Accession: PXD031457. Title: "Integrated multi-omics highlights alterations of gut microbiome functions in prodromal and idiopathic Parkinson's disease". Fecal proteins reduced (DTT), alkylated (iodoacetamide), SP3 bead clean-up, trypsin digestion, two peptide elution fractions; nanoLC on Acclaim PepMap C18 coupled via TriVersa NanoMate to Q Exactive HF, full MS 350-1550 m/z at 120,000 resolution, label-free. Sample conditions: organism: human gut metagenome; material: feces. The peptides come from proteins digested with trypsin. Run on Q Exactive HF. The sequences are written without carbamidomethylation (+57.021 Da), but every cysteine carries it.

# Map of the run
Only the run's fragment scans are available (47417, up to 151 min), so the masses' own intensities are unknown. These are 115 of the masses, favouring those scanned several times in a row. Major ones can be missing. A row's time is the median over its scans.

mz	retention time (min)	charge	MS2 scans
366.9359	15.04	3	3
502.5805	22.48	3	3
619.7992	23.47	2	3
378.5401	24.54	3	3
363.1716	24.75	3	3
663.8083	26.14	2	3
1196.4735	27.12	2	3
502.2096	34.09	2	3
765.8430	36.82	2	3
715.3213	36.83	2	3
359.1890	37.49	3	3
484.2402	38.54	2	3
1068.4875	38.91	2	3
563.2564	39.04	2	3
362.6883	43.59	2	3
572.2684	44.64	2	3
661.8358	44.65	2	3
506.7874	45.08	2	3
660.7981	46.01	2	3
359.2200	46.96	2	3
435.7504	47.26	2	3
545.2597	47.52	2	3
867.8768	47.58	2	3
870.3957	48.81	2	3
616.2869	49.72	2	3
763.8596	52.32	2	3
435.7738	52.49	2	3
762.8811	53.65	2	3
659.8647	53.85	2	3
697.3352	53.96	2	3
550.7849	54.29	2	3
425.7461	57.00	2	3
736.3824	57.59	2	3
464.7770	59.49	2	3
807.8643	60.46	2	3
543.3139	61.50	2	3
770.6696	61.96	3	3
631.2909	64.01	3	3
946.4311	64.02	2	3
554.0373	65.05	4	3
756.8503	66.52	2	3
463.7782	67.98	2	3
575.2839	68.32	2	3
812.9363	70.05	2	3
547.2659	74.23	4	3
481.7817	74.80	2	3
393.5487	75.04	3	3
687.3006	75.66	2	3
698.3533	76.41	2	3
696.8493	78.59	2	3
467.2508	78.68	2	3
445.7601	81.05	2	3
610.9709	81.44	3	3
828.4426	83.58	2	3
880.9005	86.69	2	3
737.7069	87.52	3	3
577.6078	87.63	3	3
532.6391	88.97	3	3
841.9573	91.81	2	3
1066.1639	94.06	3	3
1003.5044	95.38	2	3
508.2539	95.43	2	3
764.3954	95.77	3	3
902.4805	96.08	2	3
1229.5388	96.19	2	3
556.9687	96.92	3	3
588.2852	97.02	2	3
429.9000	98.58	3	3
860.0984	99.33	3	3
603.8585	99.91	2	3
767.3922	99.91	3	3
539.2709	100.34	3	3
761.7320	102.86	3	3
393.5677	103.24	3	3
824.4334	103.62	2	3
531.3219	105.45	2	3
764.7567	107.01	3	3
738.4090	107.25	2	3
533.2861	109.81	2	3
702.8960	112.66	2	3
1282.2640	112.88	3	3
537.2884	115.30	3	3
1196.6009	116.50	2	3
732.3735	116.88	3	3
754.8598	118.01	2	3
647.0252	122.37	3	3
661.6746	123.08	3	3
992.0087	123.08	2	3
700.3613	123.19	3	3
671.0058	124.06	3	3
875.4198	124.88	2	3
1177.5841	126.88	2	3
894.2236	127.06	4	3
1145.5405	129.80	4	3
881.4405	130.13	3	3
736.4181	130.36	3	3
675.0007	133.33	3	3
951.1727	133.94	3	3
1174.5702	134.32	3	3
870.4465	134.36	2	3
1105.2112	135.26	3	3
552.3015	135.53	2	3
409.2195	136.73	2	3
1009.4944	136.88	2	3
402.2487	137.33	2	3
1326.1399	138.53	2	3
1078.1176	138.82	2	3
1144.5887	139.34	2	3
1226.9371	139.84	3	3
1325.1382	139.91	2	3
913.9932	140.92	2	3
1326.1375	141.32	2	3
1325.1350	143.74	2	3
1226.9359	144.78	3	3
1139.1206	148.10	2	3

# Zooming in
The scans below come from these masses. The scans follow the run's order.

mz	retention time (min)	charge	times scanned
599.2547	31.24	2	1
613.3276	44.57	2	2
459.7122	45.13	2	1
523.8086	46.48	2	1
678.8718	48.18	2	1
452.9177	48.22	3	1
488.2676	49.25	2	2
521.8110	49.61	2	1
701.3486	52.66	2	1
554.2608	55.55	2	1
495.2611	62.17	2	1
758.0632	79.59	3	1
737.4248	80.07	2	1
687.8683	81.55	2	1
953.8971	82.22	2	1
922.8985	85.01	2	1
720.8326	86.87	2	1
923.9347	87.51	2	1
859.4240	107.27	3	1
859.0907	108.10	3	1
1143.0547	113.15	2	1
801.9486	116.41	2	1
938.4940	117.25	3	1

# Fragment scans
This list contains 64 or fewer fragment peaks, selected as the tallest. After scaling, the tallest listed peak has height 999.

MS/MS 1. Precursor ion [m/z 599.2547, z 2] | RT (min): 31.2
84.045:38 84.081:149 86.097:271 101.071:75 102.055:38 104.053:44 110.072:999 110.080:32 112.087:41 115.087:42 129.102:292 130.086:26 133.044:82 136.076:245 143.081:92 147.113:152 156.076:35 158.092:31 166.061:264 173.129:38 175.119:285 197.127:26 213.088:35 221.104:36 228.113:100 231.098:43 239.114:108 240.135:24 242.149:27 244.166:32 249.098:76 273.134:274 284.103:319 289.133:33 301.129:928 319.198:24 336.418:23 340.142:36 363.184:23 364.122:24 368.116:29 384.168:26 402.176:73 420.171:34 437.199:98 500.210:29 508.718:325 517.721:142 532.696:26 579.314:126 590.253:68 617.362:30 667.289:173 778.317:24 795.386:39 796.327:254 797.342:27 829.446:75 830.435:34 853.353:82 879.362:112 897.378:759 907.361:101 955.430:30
Fragment annotation: y1 (175.119), y3 (437.199), y5 (667.289), y6 (796.327), y7 (897.378), y8++ (517.721), b2 (301.129), b3 (402.176), y1-NH3 (158.092), y2-NH3 (289.133), y3-NH3 (420.171), y6-H2O (778.317), y7-H2O (879.362), y8-H2O++ (508.718), b3-H2O (384.168), a2 (273.134), parent-H2O++ (590.253), TE-H2O internal (213.088), HT-H2O internal (221.104), TE internal (231.098), HT internal (239.114), immonium E-H2O (84.045), immonium E (102.055), immonium M (104.053), immonium H (110.072), immonium R-NH3 (112.087), immonium Y (136.076)
Candidate: YHTETEMMR
Posterior probability: 0.99

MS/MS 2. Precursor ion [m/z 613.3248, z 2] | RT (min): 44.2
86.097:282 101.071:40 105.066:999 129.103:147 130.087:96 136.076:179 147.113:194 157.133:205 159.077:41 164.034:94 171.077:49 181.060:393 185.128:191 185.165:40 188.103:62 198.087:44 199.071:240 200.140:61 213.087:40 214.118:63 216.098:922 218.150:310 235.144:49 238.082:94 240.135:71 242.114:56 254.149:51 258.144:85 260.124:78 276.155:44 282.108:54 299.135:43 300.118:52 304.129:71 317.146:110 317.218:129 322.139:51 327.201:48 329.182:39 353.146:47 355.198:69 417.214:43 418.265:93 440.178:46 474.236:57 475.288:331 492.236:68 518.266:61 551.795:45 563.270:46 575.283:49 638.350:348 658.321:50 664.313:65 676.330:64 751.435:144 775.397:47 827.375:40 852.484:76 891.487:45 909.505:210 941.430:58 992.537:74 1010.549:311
Fragment annotation: y1 (147.113), y2 (218.150), y3 (317.218), y4 (418.265), y5 (475.288), y6 (638.350), y7 (751.435), y8 (852.484), y9 (909.505), y10 (1010.549), b2 (216.098), b3 (317.146), y1-H2O (129.103), y1-NH3 (130.087), y2-H2O (200.140), y9-H2O (891.487), y10-H2O (992.537), b2-H2O (198.087), b2-NH3 (199.071), b3-H2O (299.135), b3-NH3 (300.118), a2 (188.103), TG internal (159.077), GTV-H2O internal (240.135), TGT-H2O internal (242.114), GTV internal (258.144), TGT internal (260.124), YGT-H2O internal (304.129), YGT internal (322.139), GTVA internal (329.182), immonium L/I (86.097), immonium Q (101.071), immonium Y (136.076)
Candidate: SQTGTLYGTVAK
Posterior probability: 0.99

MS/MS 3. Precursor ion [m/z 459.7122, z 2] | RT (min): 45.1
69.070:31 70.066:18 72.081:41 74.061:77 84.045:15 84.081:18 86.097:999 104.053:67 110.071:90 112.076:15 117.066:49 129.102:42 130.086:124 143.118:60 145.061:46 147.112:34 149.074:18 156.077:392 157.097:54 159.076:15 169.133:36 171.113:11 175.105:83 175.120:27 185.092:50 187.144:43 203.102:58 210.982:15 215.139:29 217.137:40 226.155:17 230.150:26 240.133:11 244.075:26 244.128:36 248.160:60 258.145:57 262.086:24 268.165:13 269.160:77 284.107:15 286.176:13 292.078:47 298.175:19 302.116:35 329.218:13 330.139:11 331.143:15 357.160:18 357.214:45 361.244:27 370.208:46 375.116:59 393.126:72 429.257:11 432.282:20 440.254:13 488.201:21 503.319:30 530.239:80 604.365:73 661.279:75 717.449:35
Fragment annotation: y1 (156.077), y2 (269.160), y3 (370.208), y4 (530.239), y5 (661.279), y5++ (331.143), b2 (145.061), b3 (258.145), b3-H2O (240.133), a2 (117.066), a3 (230.150), GI-CO internal (143.118), GI internal (171.113), TI-CO internal (187.144), TI internal (215.139), CT-H2O internal (244.075), CT internal (262.086), MC internal (292.078), MCT-H2O internal (375.116), MCT internal (393.126), immonium T (74.061), immonium L/I (86.097), immonium M (104.053), immonium H (110.071)
Candidate: SGIMCTIH
Posterior probability: 0.99

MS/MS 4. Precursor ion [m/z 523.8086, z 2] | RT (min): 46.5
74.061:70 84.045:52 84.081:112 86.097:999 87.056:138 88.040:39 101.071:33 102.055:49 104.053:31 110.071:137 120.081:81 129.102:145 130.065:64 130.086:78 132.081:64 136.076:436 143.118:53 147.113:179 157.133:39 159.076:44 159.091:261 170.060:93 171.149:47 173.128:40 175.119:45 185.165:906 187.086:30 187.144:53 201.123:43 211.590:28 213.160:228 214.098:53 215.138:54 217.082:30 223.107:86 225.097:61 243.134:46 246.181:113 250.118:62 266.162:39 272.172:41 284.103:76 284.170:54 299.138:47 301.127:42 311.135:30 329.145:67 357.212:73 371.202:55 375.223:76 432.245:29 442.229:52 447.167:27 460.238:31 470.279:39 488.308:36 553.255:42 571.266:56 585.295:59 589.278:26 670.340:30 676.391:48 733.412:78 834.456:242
Fragment annotation: y1 (147.113), y2 (246.181), y3 (375.223), y4 (488.308), y6 (676.391), y7 (733.412), y8 (834.456), b2 (213.160), y1-H2O (129.102), y1-NH3 (130.086), y3-H2O (357.212), a2 (185.165), TG internal (159.076), VT-CO internal (173.128), TI-CO internal (187.144), VT internal (201.123), TI internal (215.138), IE internal (243.134), immonium T (74.061), immonium E-H2O (84.045), immonium K-NH3 (84.081), immonium L/I (86.097), immonium E (102.055)
Candidate: LVTGSTIEVK
Posterior probability: 0.99

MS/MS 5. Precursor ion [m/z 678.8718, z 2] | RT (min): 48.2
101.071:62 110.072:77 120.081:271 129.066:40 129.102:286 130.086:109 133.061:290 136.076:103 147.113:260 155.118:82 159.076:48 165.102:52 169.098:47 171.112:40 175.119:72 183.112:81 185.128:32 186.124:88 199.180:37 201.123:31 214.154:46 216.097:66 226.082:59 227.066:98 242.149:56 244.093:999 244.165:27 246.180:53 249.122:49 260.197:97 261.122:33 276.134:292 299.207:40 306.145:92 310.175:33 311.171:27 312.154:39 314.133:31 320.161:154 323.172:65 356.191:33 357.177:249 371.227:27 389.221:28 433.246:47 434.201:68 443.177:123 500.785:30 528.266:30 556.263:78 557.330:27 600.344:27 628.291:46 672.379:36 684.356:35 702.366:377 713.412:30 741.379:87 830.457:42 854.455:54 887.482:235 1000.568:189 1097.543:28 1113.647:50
Fragment annotation: y1 (147.113), y2 (260.197), y6 (702.366), y7 (830.457), y8 (887.482), y9 (1000.568), y9++ (500.785), y10 (1113.647), y10++ (557.330), b2 (244.093), b3 (357.177), b10 (1097.543), y1-H2O (129.102), y1-NH3 (130.086), y3-H2O (371.227), y6-H2O (684.356), b2-H2O (226.082), b2-NH3 (227.066), a2 (216.097), LG internal (171.112), GK internal (186.124), QI-CO internal (214.154), QI internal (242.149), LGK internal (299.207), PSE internal (314.133), PSEE internal (443.177), PSEEI internal (556.263), immonium Q (101.071)
Candidate: DQILGKPSEEIK
Posterior probability: 0.99

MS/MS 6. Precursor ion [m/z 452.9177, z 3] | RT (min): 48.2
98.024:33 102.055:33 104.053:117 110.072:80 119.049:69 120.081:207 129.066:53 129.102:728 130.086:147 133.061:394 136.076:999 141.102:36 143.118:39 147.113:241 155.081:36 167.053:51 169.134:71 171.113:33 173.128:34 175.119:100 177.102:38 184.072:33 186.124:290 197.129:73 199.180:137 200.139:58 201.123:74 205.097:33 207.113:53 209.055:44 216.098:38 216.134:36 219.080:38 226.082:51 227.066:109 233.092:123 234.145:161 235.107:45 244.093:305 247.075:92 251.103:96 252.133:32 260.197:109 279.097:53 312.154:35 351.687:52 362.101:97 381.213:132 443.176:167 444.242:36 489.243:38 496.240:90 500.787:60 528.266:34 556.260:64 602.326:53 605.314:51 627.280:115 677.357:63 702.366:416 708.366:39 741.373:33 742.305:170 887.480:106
Same neutral mass as scan 5, in a different charge state and at about the same time. Recurring here: scan 5's b2, y1, y2, y6, y8 and y9++.
Fragment annotation: y1 (147.113), y2 (260.197), y5 (605.314), y6 (702.366), y6++ (351.687), y8 (887.480), y8++ (444.242), y9++ (500.787), b2 (244.093), y1-H2O (129.102), y1-NH3 (130.086), b2-H2O (226.082), b2-NH3 (227.066), a2 (216.098), PSEE internal (443.176), PSEEI internal (556.260), immonium E (102.055)
Candidate: DQILGKPSEEIK
Posterior probability: 0.99

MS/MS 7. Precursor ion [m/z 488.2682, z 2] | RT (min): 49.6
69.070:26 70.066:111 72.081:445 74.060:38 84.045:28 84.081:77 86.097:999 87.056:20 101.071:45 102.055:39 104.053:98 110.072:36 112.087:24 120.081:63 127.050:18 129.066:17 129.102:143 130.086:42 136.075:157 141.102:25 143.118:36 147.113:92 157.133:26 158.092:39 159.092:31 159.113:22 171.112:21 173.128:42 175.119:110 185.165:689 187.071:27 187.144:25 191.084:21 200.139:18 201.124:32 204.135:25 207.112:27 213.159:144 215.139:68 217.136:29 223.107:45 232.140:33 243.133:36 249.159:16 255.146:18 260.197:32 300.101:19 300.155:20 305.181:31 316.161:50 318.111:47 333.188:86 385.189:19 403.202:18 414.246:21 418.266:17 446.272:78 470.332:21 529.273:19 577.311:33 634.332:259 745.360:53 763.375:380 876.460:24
Fragment annotation: y1 (175.119), y2 (232.140), y3 (333.188), y4 (446.272), y5 (577.311), y6 (634.332), y7 (763.375), y8 (876.460), b2 (213.159), y1-NH3 (158.092), y3-NH3 (316.161), y7-H2O (745.360), a2 (185.165), EG internal (187.071), IT-CO internal (187.144), IT internal (215.139), IE internal (243.133), EGM-H2O internal (300.101), IEG internal (300.155), EGM internal (318.111), GMIT internal (403.202), immonium V (72.081), immonium T (74.060), immonium E-H2O (84.045), immonium L/I (86.097), immonium E (102.055), immonium M (104.053), immonium R-NH3 (112.087)
Candidate: VIEGMITGR
Posterior probability: 0.99

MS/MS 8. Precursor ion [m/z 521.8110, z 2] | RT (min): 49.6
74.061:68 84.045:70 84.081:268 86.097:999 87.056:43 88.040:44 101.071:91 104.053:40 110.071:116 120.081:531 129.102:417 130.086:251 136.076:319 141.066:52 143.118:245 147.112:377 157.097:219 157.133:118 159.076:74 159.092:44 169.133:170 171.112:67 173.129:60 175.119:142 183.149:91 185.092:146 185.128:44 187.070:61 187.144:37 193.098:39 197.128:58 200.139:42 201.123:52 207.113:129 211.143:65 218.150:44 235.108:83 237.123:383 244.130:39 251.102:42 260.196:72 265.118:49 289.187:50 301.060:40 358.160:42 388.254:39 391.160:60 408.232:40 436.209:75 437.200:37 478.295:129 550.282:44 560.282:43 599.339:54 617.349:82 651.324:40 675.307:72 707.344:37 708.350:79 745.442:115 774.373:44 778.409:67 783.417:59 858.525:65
Fragment annotation: y1 (147.112), y2 (260.196), y5 (617.349), y6 (745.442), y7 (858.525), y8++ (478.295), b2 (185.092), b7 (783.417), y1-H2O (129.102), y1-NH3 (130.086), y5-H2O (599.339), a2 (157.097), DEL internal (358.160), immonium E-H2O (84.045), immonium K-NH3 (84.081), immonium L/I (86.097), immonium D (88.040)
Candidate: SPLKDELLK
Posterior probability: 0.95

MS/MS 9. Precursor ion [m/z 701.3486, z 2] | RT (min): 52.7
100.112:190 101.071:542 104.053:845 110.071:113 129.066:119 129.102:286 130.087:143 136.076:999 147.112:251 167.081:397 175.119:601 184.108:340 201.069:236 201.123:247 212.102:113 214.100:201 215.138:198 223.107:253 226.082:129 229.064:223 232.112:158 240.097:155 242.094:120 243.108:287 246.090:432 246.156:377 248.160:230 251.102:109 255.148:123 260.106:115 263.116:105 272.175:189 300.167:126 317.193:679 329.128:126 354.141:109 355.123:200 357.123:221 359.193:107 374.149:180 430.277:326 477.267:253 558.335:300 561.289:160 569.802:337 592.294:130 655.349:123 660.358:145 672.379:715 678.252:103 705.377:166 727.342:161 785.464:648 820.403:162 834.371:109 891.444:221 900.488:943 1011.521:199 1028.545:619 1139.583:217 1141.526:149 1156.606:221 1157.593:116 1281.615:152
Fragment annotation: y1 (175.119), y2 (246.156), y3 (317.193), y4 (430.277), y5 (558.335), y6 (672.379), y7 (785.464), y8 (900.488), y9 (1028.545), y10 (1156.606), b2 (246.090), b3 (374.149), y3-NH3 (300.167), y6-NH3 (655.349), y9-NH3 (1011.521), y10-NH3 (1139.583), y10-H2O++ (569.802), b2-NH3 (229.064), b3-NH3 (357.123), NQ internal (243.108), immonium Q (101.071), immonium M (104.053)
Candidate: MNQQDLNQIAAR
Posterior probability: 0.99

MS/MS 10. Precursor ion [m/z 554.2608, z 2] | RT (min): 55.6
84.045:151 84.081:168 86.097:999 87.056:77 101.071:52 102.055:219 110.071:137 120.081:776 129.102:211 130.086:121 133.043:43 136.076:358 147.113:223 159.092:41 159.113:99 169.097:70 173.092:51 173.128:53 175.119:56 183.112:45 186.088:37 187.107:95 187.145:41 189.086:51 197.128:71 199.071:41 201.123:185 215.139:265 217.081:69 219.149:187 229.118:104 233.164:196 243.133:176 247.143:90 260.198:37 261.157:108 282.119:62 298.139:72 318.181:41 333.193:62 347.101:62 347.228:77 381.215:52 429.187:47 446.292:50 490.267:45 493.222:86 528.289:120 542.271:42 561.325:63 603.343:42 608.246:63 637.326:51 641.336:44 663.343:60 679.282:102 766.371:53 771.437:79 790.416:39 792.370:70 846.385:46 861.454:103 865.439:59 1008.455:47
Fragment annotation: y1 (147.113), y2 (333.193), y3 (493.222), y4 (608.246), y5 (679.282), y6 (792.370), y8 (1008.455), b2 (187.107), y1-H2O (129.102), y1-NH3 (130.086), b2-H2O (169.097), b3-H2O (298.139), a2 (159.113), ADC internal (347.101), immonium E-H2O (84.045), immonium K-NH3 (84.081), immonium L/I (86.097), immonium E (102.055), immonium C(cam) (133.043), immonium W (159.092)
Candidate: VSELADCWK
Posterior probability: 0.99

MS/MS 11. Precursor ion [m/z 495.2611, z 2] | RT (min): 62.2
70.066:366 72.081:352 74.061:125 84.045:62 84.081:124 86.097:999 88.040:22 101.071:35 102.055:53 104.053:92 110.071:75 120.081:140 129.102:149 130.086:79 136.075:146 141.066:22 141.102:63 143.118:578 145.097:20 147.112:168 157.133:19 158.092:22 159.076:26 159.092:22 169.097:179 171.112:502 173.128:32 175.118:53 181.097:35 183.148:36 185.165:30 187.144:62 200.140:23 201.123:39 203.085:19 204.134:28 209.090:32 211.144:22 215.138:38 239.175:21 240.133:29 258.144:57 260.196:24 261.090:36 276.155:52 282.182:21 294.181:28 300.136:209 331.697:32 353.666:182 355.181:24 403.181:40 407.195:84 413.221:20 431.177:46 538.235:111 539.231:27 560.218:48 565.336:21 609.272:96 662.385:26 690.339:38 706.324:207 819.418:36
Fragment annotation: y1 (147.112), y2 (276.155), y3 (407.195), y4 (538.235), y5 (609.272), y6 (706.324), y6++ (353.666), b2 (171.112), y1-H2O (129.102), y1-NH3 (130.086), y2-H2O (258.144), a2 (143.118), PA-CO internal (141.102), PA internal (169.097), LP-CO internal (183.148), AM internal (203.085), LP internal (211.144), ME internal (261.090), LPA internal (282.182), PAM internal (300.136), LPAM internal (413.221), PAMM internal (431.177), PAMME internal (560.218), immonium P (70.066), immonium V (72.081), immonium E-H2O (84.045), immonium K-NH3 (84.081), immonium L/I (86.097), immonium E (102.055), immonium M (104.053)
Candidate: AVLPAMMEK
Posterior probability: 0.99

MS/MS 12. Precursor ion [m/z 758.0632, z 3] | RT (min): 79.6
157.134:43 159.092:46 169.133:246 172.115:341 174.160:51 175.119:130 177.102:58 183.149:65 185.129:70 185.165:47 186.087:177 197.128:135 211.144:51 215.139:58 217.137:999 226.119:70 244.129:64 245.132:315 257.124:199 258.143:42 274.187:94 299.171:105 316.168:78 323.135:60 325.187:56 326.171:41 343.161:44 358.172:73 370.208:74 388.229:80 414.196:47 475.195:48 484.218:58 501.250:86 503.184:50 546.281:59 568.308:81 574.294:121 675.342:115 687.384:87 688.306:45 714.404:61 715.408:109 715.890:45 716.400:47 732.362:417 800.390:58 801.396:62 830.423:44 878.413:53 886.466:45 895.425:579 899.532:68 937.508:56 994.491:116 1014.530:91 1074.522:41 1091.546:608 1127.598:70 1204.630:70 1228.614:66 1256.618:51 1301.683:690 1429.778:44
Fragment annotation: y1 (175.119), y2 (274.187), y3 (388.229), y5 (574.294), y6 (675.342), y7 (732.362), y8 (895.425), y9 (994.491), y10 (1091.546), y10++ (546.281), y11 (1204.630), y12 (1301.683), y13 (1429.778), y16++ (886.466), y19++ (1014.530), b2 (245.132), b3 (316.168), b5 (501.250), y7-NH3++ (358.172), y10-NH3 (1074.522), b5-NH3 (484.218), a2 (217.137), IA-CO internal (157.134), PV-CO internal (169.133), PL-CO internal (183.149), IA internal (185.129), AN internal (186.087), PV internal (197.128), PL internal (211.144), DK internal (244.129), ANA internal (257.124), IAN internal (299.171), LND internal (343.161), IANA internal (370.208), ALND internal (414.196)
Candidate: MIANALNDKPLPVYGTGENVR
Posterior probability: 0.99

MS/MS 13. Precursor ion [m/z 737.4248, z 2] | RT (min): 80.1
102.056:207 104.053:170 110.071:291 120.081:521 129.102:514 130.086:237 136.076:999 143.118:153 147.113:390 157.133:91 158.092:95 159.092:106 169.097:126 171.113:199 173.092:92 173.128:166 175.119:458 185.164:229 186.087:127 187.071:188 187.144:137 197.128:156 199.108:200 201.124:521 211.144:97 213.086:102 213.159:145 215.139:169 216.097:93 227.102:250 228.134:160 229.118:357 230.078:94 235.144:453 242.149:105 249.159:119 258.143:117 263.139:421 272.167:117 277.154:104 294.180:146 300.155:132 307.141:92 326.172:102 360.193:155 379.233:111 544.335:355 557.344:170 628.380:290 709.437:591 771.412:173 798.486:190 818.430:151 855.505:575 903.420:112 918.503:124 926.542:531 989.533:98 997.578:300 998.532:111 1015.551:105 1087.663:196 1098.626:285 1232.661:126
Fragment annotation: y1 (175.119), y5 (557.344), y6 (628.380), y8 (798.486), y9 (855.505), y10 (926.542), y11 (997.578), y12 (1098.626), b2 (263.139), y1-NH3 (158.092), a2 (235.144), AGG internal (186.087), GGI internal (228.134), GIA internal (242.149), immonium Y (136.076)
Candidate: VYLTAAGGIAPTIAR
Posterior probability: 0.99

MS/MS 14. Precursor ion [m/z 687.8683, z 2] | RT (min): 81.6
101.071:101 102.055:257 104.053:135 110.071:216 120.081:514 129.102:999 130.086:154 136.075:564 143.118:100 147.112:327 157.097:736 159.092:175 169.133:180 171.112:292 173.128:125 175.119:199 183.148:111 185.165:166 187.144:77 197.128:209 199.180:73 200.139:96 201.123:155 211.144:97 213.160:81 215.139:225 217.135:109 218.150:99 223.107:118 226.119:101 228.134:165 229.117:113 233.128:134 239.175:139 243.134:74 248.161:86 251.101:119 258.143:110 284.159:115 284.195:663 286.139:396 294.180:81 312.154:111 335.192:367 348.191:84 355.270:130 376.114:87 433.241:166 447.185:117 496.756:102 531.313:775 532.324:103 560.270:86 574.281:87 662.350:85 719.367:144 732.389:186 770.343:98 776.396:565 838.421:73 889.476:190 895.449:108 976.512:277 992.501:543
Fragment annotation: y1 (147.112), y2 (248.161), y3 (335.192), y5 (531.313), y6 (662.350), y7 (719.367), y8 (776.396), y9 (889.476), y10 (976.512), b2 (157.097), b3 (286.139), y1-NH3 (130.086), a2 (129.102), a3 (258.143), LGG internal (228.134), PVS internal (284.159), immonium E (102.055), immonium M (104.053)
Candidate: GVELSLGGMPVSTK
Posterior probability: 0.99

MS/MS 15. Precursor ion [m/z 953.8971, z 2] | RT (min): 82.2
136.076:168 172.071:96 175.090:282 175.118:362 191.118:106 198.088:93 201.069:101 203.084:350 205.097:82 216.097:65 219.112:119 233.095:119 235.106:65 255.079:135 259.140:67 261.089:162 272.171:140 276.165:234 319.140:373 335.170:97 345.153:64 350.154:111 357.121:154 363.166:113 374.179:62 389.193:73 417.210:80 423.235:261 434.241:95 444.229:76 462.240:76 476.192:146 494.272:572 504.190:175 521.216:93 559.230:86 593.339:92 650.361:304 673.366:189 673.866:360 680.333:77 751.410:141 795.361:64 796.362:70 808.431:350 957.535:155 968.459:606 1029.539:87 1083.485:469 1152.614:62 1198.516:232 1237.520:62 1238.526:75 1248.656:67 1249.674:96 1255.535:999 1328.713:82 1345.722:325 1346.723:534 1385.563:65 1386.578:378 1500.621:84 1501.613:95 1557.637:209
Fragment annotation: y1 (175.118), y2 (276.165), y3 (423.235), y4 (494.272), y5 (593.339), y6 (650.361), y7 (751.410), y8 (808.431), y9 (968.459), y10 (1083.485), y11 (1198.516), y12 (1255.535), y13 (1386.578), y14 (1500.621), y15 (1557.637), b2 (203.084), b3 (350.154), b5 (521.216), y2-NH3 (259.140), y12-H2O (1237.520), b5-NH3 (504.190), a2 (175.090), GN internal (172.071), AF-CO internal (191.118), GTG-H2O internal (198.088), FG internal (205.097), GTG internal (216.097), AF internal (219.112), FGN internal (319.140), y12-H2O M+1 (1238.526), y14 M+1 (1501.613)
Candidate: MAFGNMGDDCGTGVAFTR
Posterior probability: 0.99

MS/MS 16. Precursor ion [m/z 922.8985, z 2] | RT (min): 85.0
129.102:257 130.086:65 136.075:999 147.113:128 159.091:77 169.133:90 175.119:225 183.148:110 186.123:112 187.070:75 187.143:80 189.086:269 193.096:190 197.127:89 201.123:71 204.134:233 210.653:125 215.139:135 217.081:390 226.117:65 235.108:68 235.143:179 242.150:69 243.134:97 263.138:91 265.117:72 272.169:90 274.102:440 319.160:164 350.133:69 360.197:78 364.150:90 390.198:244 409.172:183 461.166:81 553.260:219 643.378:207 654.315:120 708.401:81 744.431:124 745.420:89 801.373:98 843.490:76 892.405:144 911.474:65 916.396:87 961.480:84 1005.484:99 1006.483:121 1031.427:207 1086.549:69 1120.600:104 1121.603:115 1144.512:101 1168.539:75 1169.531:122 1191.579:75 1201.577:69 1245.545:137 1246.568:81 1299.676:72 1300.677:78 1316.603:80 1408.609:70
Fragment annotation: y1 (147.113), y2 (204.134), y3 (319.160), y4 (390.198), y5 (553.260), y6 (654.315), y7 (801.373), y8 (916.396), y9 (1031.427), y10 (1144.512), y11 (1245.545), y12 (1408.609), b2 (217.081), b3 (274.102), y1-H2O (129.102), y1-NH3 (130.086), y2-H2O (186.123), a2 (189.086), EG internal (187.070), TI-CO internal (187.143), TI-H2O internal (197.127), TI internal (215.139), YA internal (235.108), YT internal (265.117), EGY internal (350.133), DFT internal (364.150), immonium Y (136.075)
Candidate: SEGYYTIDDFTYADGK
Posterior probability: 0.99

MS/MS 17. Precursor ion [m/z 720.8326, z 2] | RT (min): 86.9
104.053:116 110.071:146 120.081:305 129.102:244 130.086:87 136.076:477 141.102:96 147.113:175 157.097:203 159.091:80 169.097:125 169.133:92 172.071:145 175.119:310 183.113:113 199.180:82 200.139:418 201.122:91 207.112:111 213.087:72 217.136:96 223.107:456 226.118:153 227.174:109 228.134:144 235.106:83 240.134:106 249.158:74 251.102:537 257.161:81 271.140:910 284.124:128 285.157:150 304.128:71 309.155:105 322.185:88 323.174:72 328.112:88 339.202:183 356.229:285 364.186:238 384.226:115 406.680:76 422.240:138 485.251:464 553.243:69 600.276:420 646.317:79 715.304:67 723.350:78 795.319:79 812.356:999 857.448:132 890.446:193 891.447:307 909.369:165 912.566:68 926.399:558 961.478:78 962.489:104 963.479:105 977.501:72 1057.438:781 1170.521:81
Fragment annotation: y1 (175.119), y2 (322.185), y3 (485.251), y4 (600.276), y5 (715.304), y6 (812.356), y6++ (406.680), y7 (926.399), y8 (1057.438), y9 (1170.521), b2 (157.097), b3 (271.140), b4 (384.226), y7-NH3 (909.369), a2 (129.102), a4 (356.229), GN internal (172.071), NI-CO internal (200.139), PD internal (213.087), NI internal (228.134), GNI internal (285.157), PDD internal (328.112), immonium M (104.053), immonium F (120.081), immonium Y (136.076)
Candidate: VGNIMNPDDYFR
Posterior probability: 0.99

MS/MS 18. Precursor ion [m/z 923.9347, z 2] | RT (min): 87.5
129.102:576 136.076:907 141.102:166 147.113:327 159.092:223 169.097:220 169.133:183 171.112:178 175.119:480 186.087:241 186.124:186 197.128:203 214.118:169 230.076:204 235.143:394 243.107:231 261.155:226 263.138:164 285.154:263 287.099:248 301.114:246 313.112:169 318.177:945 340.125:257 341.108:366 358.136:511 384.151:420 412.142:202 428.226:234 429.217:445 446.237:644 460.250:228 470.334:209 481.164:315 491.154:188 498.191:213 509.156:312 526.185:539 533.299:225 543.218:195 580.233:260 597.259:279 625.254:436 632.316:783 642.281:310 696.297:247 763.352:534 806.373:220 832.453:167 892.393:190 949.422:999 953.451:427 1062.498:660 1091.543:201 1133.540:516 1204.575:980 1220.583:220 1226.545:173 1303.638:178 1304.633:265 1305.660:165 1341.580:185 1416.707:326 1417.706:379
Fragment annotation: y1 (147.113), y3 (261.155), y4 (318.177), y5 (446.237), y6 (632.316), y7 (763.352), y8 (892.393), y9 (949.422), y10 (1062.498), y11 (1133.540), y12 (1204.575), y13 (1303.638), y14 (1417.706), b3 (243.107), b4 (358.136), b6 (543.218), b7 (642.281), y1-H2O (129.102), y2-H2O (186.124), y5-NH3 (429.217), b4-H2O (340.125), b4-NH3 (341.108), b5-NH3 (412.142), b6-NH3 (526.185), b7-NH3 (625.254), b8-NH3 (696.297), VA internal (171.112), AN internal (186.087), NV internal (214.118), ND internal (230.076), ANV internal (285.154), GND internal (287.099), NDA internal (301.114), immonium W (159.092), y13 M+1 (1304.633)
Candidate: AGNDANVAALGEMWQGGGK via the M+1 peak
Posterior probability: 0.99

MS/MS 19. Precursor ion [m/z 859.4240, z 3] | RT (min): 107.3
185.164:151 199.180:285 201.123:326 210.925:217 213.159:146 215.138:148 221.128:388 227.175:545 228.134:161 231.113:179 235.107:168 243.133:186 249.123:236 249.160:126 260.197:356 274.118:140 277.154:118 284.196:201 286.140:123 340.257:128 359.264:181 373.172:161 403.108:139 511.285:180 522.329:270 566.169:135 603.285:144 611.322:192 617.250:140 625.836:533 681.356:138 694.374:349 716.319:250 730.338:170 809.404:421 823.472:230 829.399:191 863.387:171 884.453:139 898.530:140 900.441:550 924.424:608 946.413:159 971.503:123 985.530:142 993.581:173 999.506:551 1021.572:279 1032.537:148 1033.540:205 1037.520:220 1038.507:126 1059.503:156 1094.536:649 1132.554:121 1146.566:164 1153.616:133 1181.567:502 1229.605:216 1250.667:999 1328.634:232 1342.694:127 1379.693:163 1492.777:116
Fragment annotation: y2 (260.197), y3 (359.264), y4 (522.329), y6 (694.374), y7 (809.404), y8 (924.424), y9 (1037.520), y10 (1094.536), y11 (1181.567), y12 (1328.634), b3 (284.196), b9 (900.441), b10 (999.506), b11 (1146.566), y15-H2O++ (829.399), b12-H2O (1229.605), GLD internal (286.140), ISGD internal (373.172), DDGD internal (403.108)
Candidate: AVISGDKNDVFTFSGLDDGDYVLK via the M+1 peak
Posterior probability: 0.99

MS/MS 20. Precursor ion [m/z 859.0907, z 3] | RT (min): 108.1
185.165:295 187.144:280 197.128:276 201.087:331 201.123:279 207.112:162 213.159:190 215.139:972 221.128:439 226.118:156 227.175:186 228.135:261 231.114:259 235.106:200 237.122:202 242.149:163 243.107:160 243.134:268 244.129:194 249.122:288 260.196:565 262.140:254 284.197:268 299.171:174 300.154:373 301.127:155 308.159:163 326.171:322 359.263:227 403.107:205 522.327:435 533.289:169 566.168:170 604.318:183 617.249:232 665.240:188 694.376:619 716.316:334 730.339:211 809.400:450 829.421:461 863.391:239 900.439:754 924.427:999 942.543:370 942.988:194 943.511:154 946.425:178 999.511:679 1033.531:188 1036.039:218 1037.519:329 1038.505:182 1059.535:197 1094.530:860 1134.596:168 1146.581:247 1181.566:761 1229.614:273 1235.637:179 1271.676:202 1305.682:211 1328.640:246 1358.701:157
Fragment annotation: y2 (260.196), y3 (359.263), y4 (522.327), y6 (694.376), y7 (809.400), y8 (924.427), y9 (1037.519), y10 (1094.530), y11 (1181.566), y12 (1328.640), b3 (284.197), b9 (900.439), b10 (999.511), b11 (1146.581), b12-H2O (1229.614), VI-CO internal (185.165), IS internal (201.123), FS-CO internal (207.112), VI internal (213.159), FT-CO internal (221.128), FT-H2O internal (231.114), FS internal (235.106), DK internal (244.129), FT internal (249.122), DDGD internal (403.107)
Candidate: AVISGDKNDVFTFSGLDDGDYVLK
Posterior probability: 0.99

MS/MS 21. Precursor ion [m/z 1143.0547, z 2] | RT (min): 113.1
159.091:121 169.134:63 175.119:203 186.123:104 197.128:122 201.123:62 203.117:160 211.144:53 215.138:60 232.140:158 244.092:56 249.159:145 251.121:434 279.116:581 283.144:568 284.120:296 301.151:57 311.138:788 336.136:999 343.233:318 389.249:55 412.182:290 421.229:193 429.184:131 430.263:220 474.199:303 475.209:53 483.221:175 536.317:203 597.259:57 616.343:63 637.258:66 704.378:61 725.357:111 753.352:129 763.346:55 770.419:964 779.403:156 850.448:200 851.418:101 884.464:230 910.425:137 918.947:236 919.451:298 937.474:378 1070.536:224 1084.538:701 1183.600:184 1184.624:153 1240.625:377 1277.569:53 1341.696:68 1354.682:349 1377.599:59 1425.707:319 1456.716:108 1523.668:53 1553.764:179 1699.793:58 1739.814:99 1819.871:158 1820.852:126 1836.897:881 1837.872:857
Fragment annotation: y1 (175.119), y3 (389.249), y4 (536.317), y6 (779.403), y7 (850.448), y8 (937.474), y9 (1084.538), y10 (1183.600), y11 (1240.625), y12 (1354.682), y13 (1425.707), y14 (1553.764), y16 (1739.814), y17 (1836.897), y17++ (918.947), b2 (279.116), b3 (336.136), y8-H2O (919.451), y17-NH3 (1819.871), y17-NH3++ (910.425), a2 (251.121), LT-H2O internal (197.128), IP internal (211.144), LT internal (215.138), NE internal (244.092), PGE internal (284.120), PGEQ internal (412.182), PGEQA internal (483.221), PGEQAN internal (597.259)
Candidate: FMGIPGEQANGVFSANEFLTR
Posterior probability: 0.99

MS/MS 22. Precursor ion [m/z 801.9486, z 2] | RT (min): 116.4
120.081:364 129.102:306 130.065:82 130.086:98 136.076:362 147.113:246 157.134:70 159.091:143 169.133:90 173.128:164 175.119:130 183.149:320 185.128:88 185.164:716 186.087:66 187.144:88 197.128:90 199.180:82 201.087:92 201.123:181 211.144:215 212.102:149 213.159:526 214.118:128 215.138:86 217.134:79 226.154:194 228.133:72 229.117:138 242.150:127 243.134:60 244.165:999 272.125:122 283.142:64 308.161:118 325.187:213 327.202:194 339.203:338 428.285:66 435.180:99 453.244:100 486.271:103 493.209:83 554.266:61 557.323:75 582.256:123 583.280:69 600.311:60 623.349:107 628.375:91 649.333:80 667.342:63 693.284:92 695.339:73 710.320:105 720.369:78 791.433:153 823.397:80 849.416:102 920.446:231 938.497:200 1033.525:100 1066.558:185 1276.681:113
Fragment annotation: y1 (147.113), y2 (244.165), y4 (428.285), y5 (557.323), y6 (628.375), y7 (791.433), y8 (938.497), y9 (1066.558), y11 (1276.681), b2 (213.159), b3 (327.202), y1-H2O (129.102), y1-NH3 (130.086), y2-H2O (226.154), a2 (185.164), AI-CO internal (157.134), PL-CO internal (183.149), AI internal (185.128), AE internal (201.087), PL internal (211.144), NP internal (212.102), VN internal (214.118), LQ internal (242.150), AEA internal (272.125), NPL internal (325.187), PLQ internal (339.203), NPLQ internal (453.244), PLQF internal (486.271), PLQFY internal (649.333), PLQFYA internal (720.369), immonium F (120.081), immonium Y (136.076)
Candidate: IVNPLQFYAEAIPK
Posterior probability: 0.99

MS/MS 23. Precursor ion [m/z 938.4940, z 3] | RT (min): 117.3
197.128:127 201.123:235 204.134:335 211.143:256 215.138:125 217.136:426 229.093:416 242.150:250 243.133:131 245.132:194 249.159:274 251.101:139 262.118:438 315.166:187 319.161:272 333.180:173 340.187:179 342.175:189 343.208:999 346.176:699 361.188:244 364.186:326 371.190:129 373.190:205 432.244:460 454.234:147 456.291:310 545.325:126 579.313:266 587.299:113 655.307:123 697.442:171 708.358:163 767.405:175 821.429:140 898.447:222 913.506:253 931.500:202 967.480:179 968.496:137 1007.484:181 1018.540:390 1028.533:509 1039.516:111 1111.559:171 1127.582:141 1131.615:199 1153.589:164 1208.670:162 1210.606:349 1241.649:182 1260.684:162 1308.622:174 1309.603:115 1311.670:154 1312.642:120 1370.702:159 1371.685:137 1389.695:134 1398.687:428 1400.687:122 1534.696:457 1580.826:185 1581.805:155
Fragment annotation: y3 (343.208), y4 (456.291), y6 (697.442), y8 (913.506), y9 (1028.533), y11 (1241.649), y12 (1370.702), y14 (1580.826), b2 (262.118), b3 (361.188), b12-H2O (1311.670), b12-NH3 (1312.642), PLE internal (340.187)
Candidate: FNVITSSCIPLPLENVDTDQIIPAR via the M+1 peak
Posterior probability: 0.90

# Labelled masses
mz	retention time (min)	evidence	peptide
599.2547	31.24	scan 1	YHTETEMMR
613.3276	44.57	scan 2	SQTGTLYGTVAK
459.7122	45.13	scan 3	SGIMCTIH
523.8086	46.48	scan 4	LVTGSTIEVK
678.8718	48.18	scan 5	DQILGKPSEEIK
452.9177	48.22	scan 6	DQILGKPSEEIK
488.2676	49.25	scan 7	VIEGMITGR
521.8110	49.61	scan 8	SPLKDELLK
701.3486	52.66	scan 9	MNQQDLNQIAAR
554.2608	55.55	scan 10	VSELADCWK
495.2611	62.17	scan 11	AVLPAMMEK
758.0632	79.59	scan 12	MIANALNDKPLPVYGTGENVR
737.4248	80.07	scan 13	VYLTAAGGIAPTIAR
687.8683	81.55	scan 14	GVELSLGGMPVSTK
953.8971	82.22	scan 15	MAFGNMGDDCGTGVAFTR
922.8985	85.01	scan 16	SEGYYTIDDFTYADGK
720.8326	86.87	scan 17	VGNIMNPDDYFR
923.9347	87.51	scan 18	AGNDANVAALGEMWQGGGK via the M+1 peak
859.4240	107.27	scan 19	AVISGDKNDVFTFSGLDDGDYVLK via the M+1 peak
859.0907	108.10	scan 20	AVISGDKNDVFTFSGLDDGDYVLK
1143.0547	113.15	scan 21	FMGIPGEQANGVFSANEFLTR
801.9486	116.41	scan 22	IVNPLQFYAEAIPK
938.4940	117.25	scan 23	FNVITSSCIPLPLENVDTDQIIPAR via the M+1 peak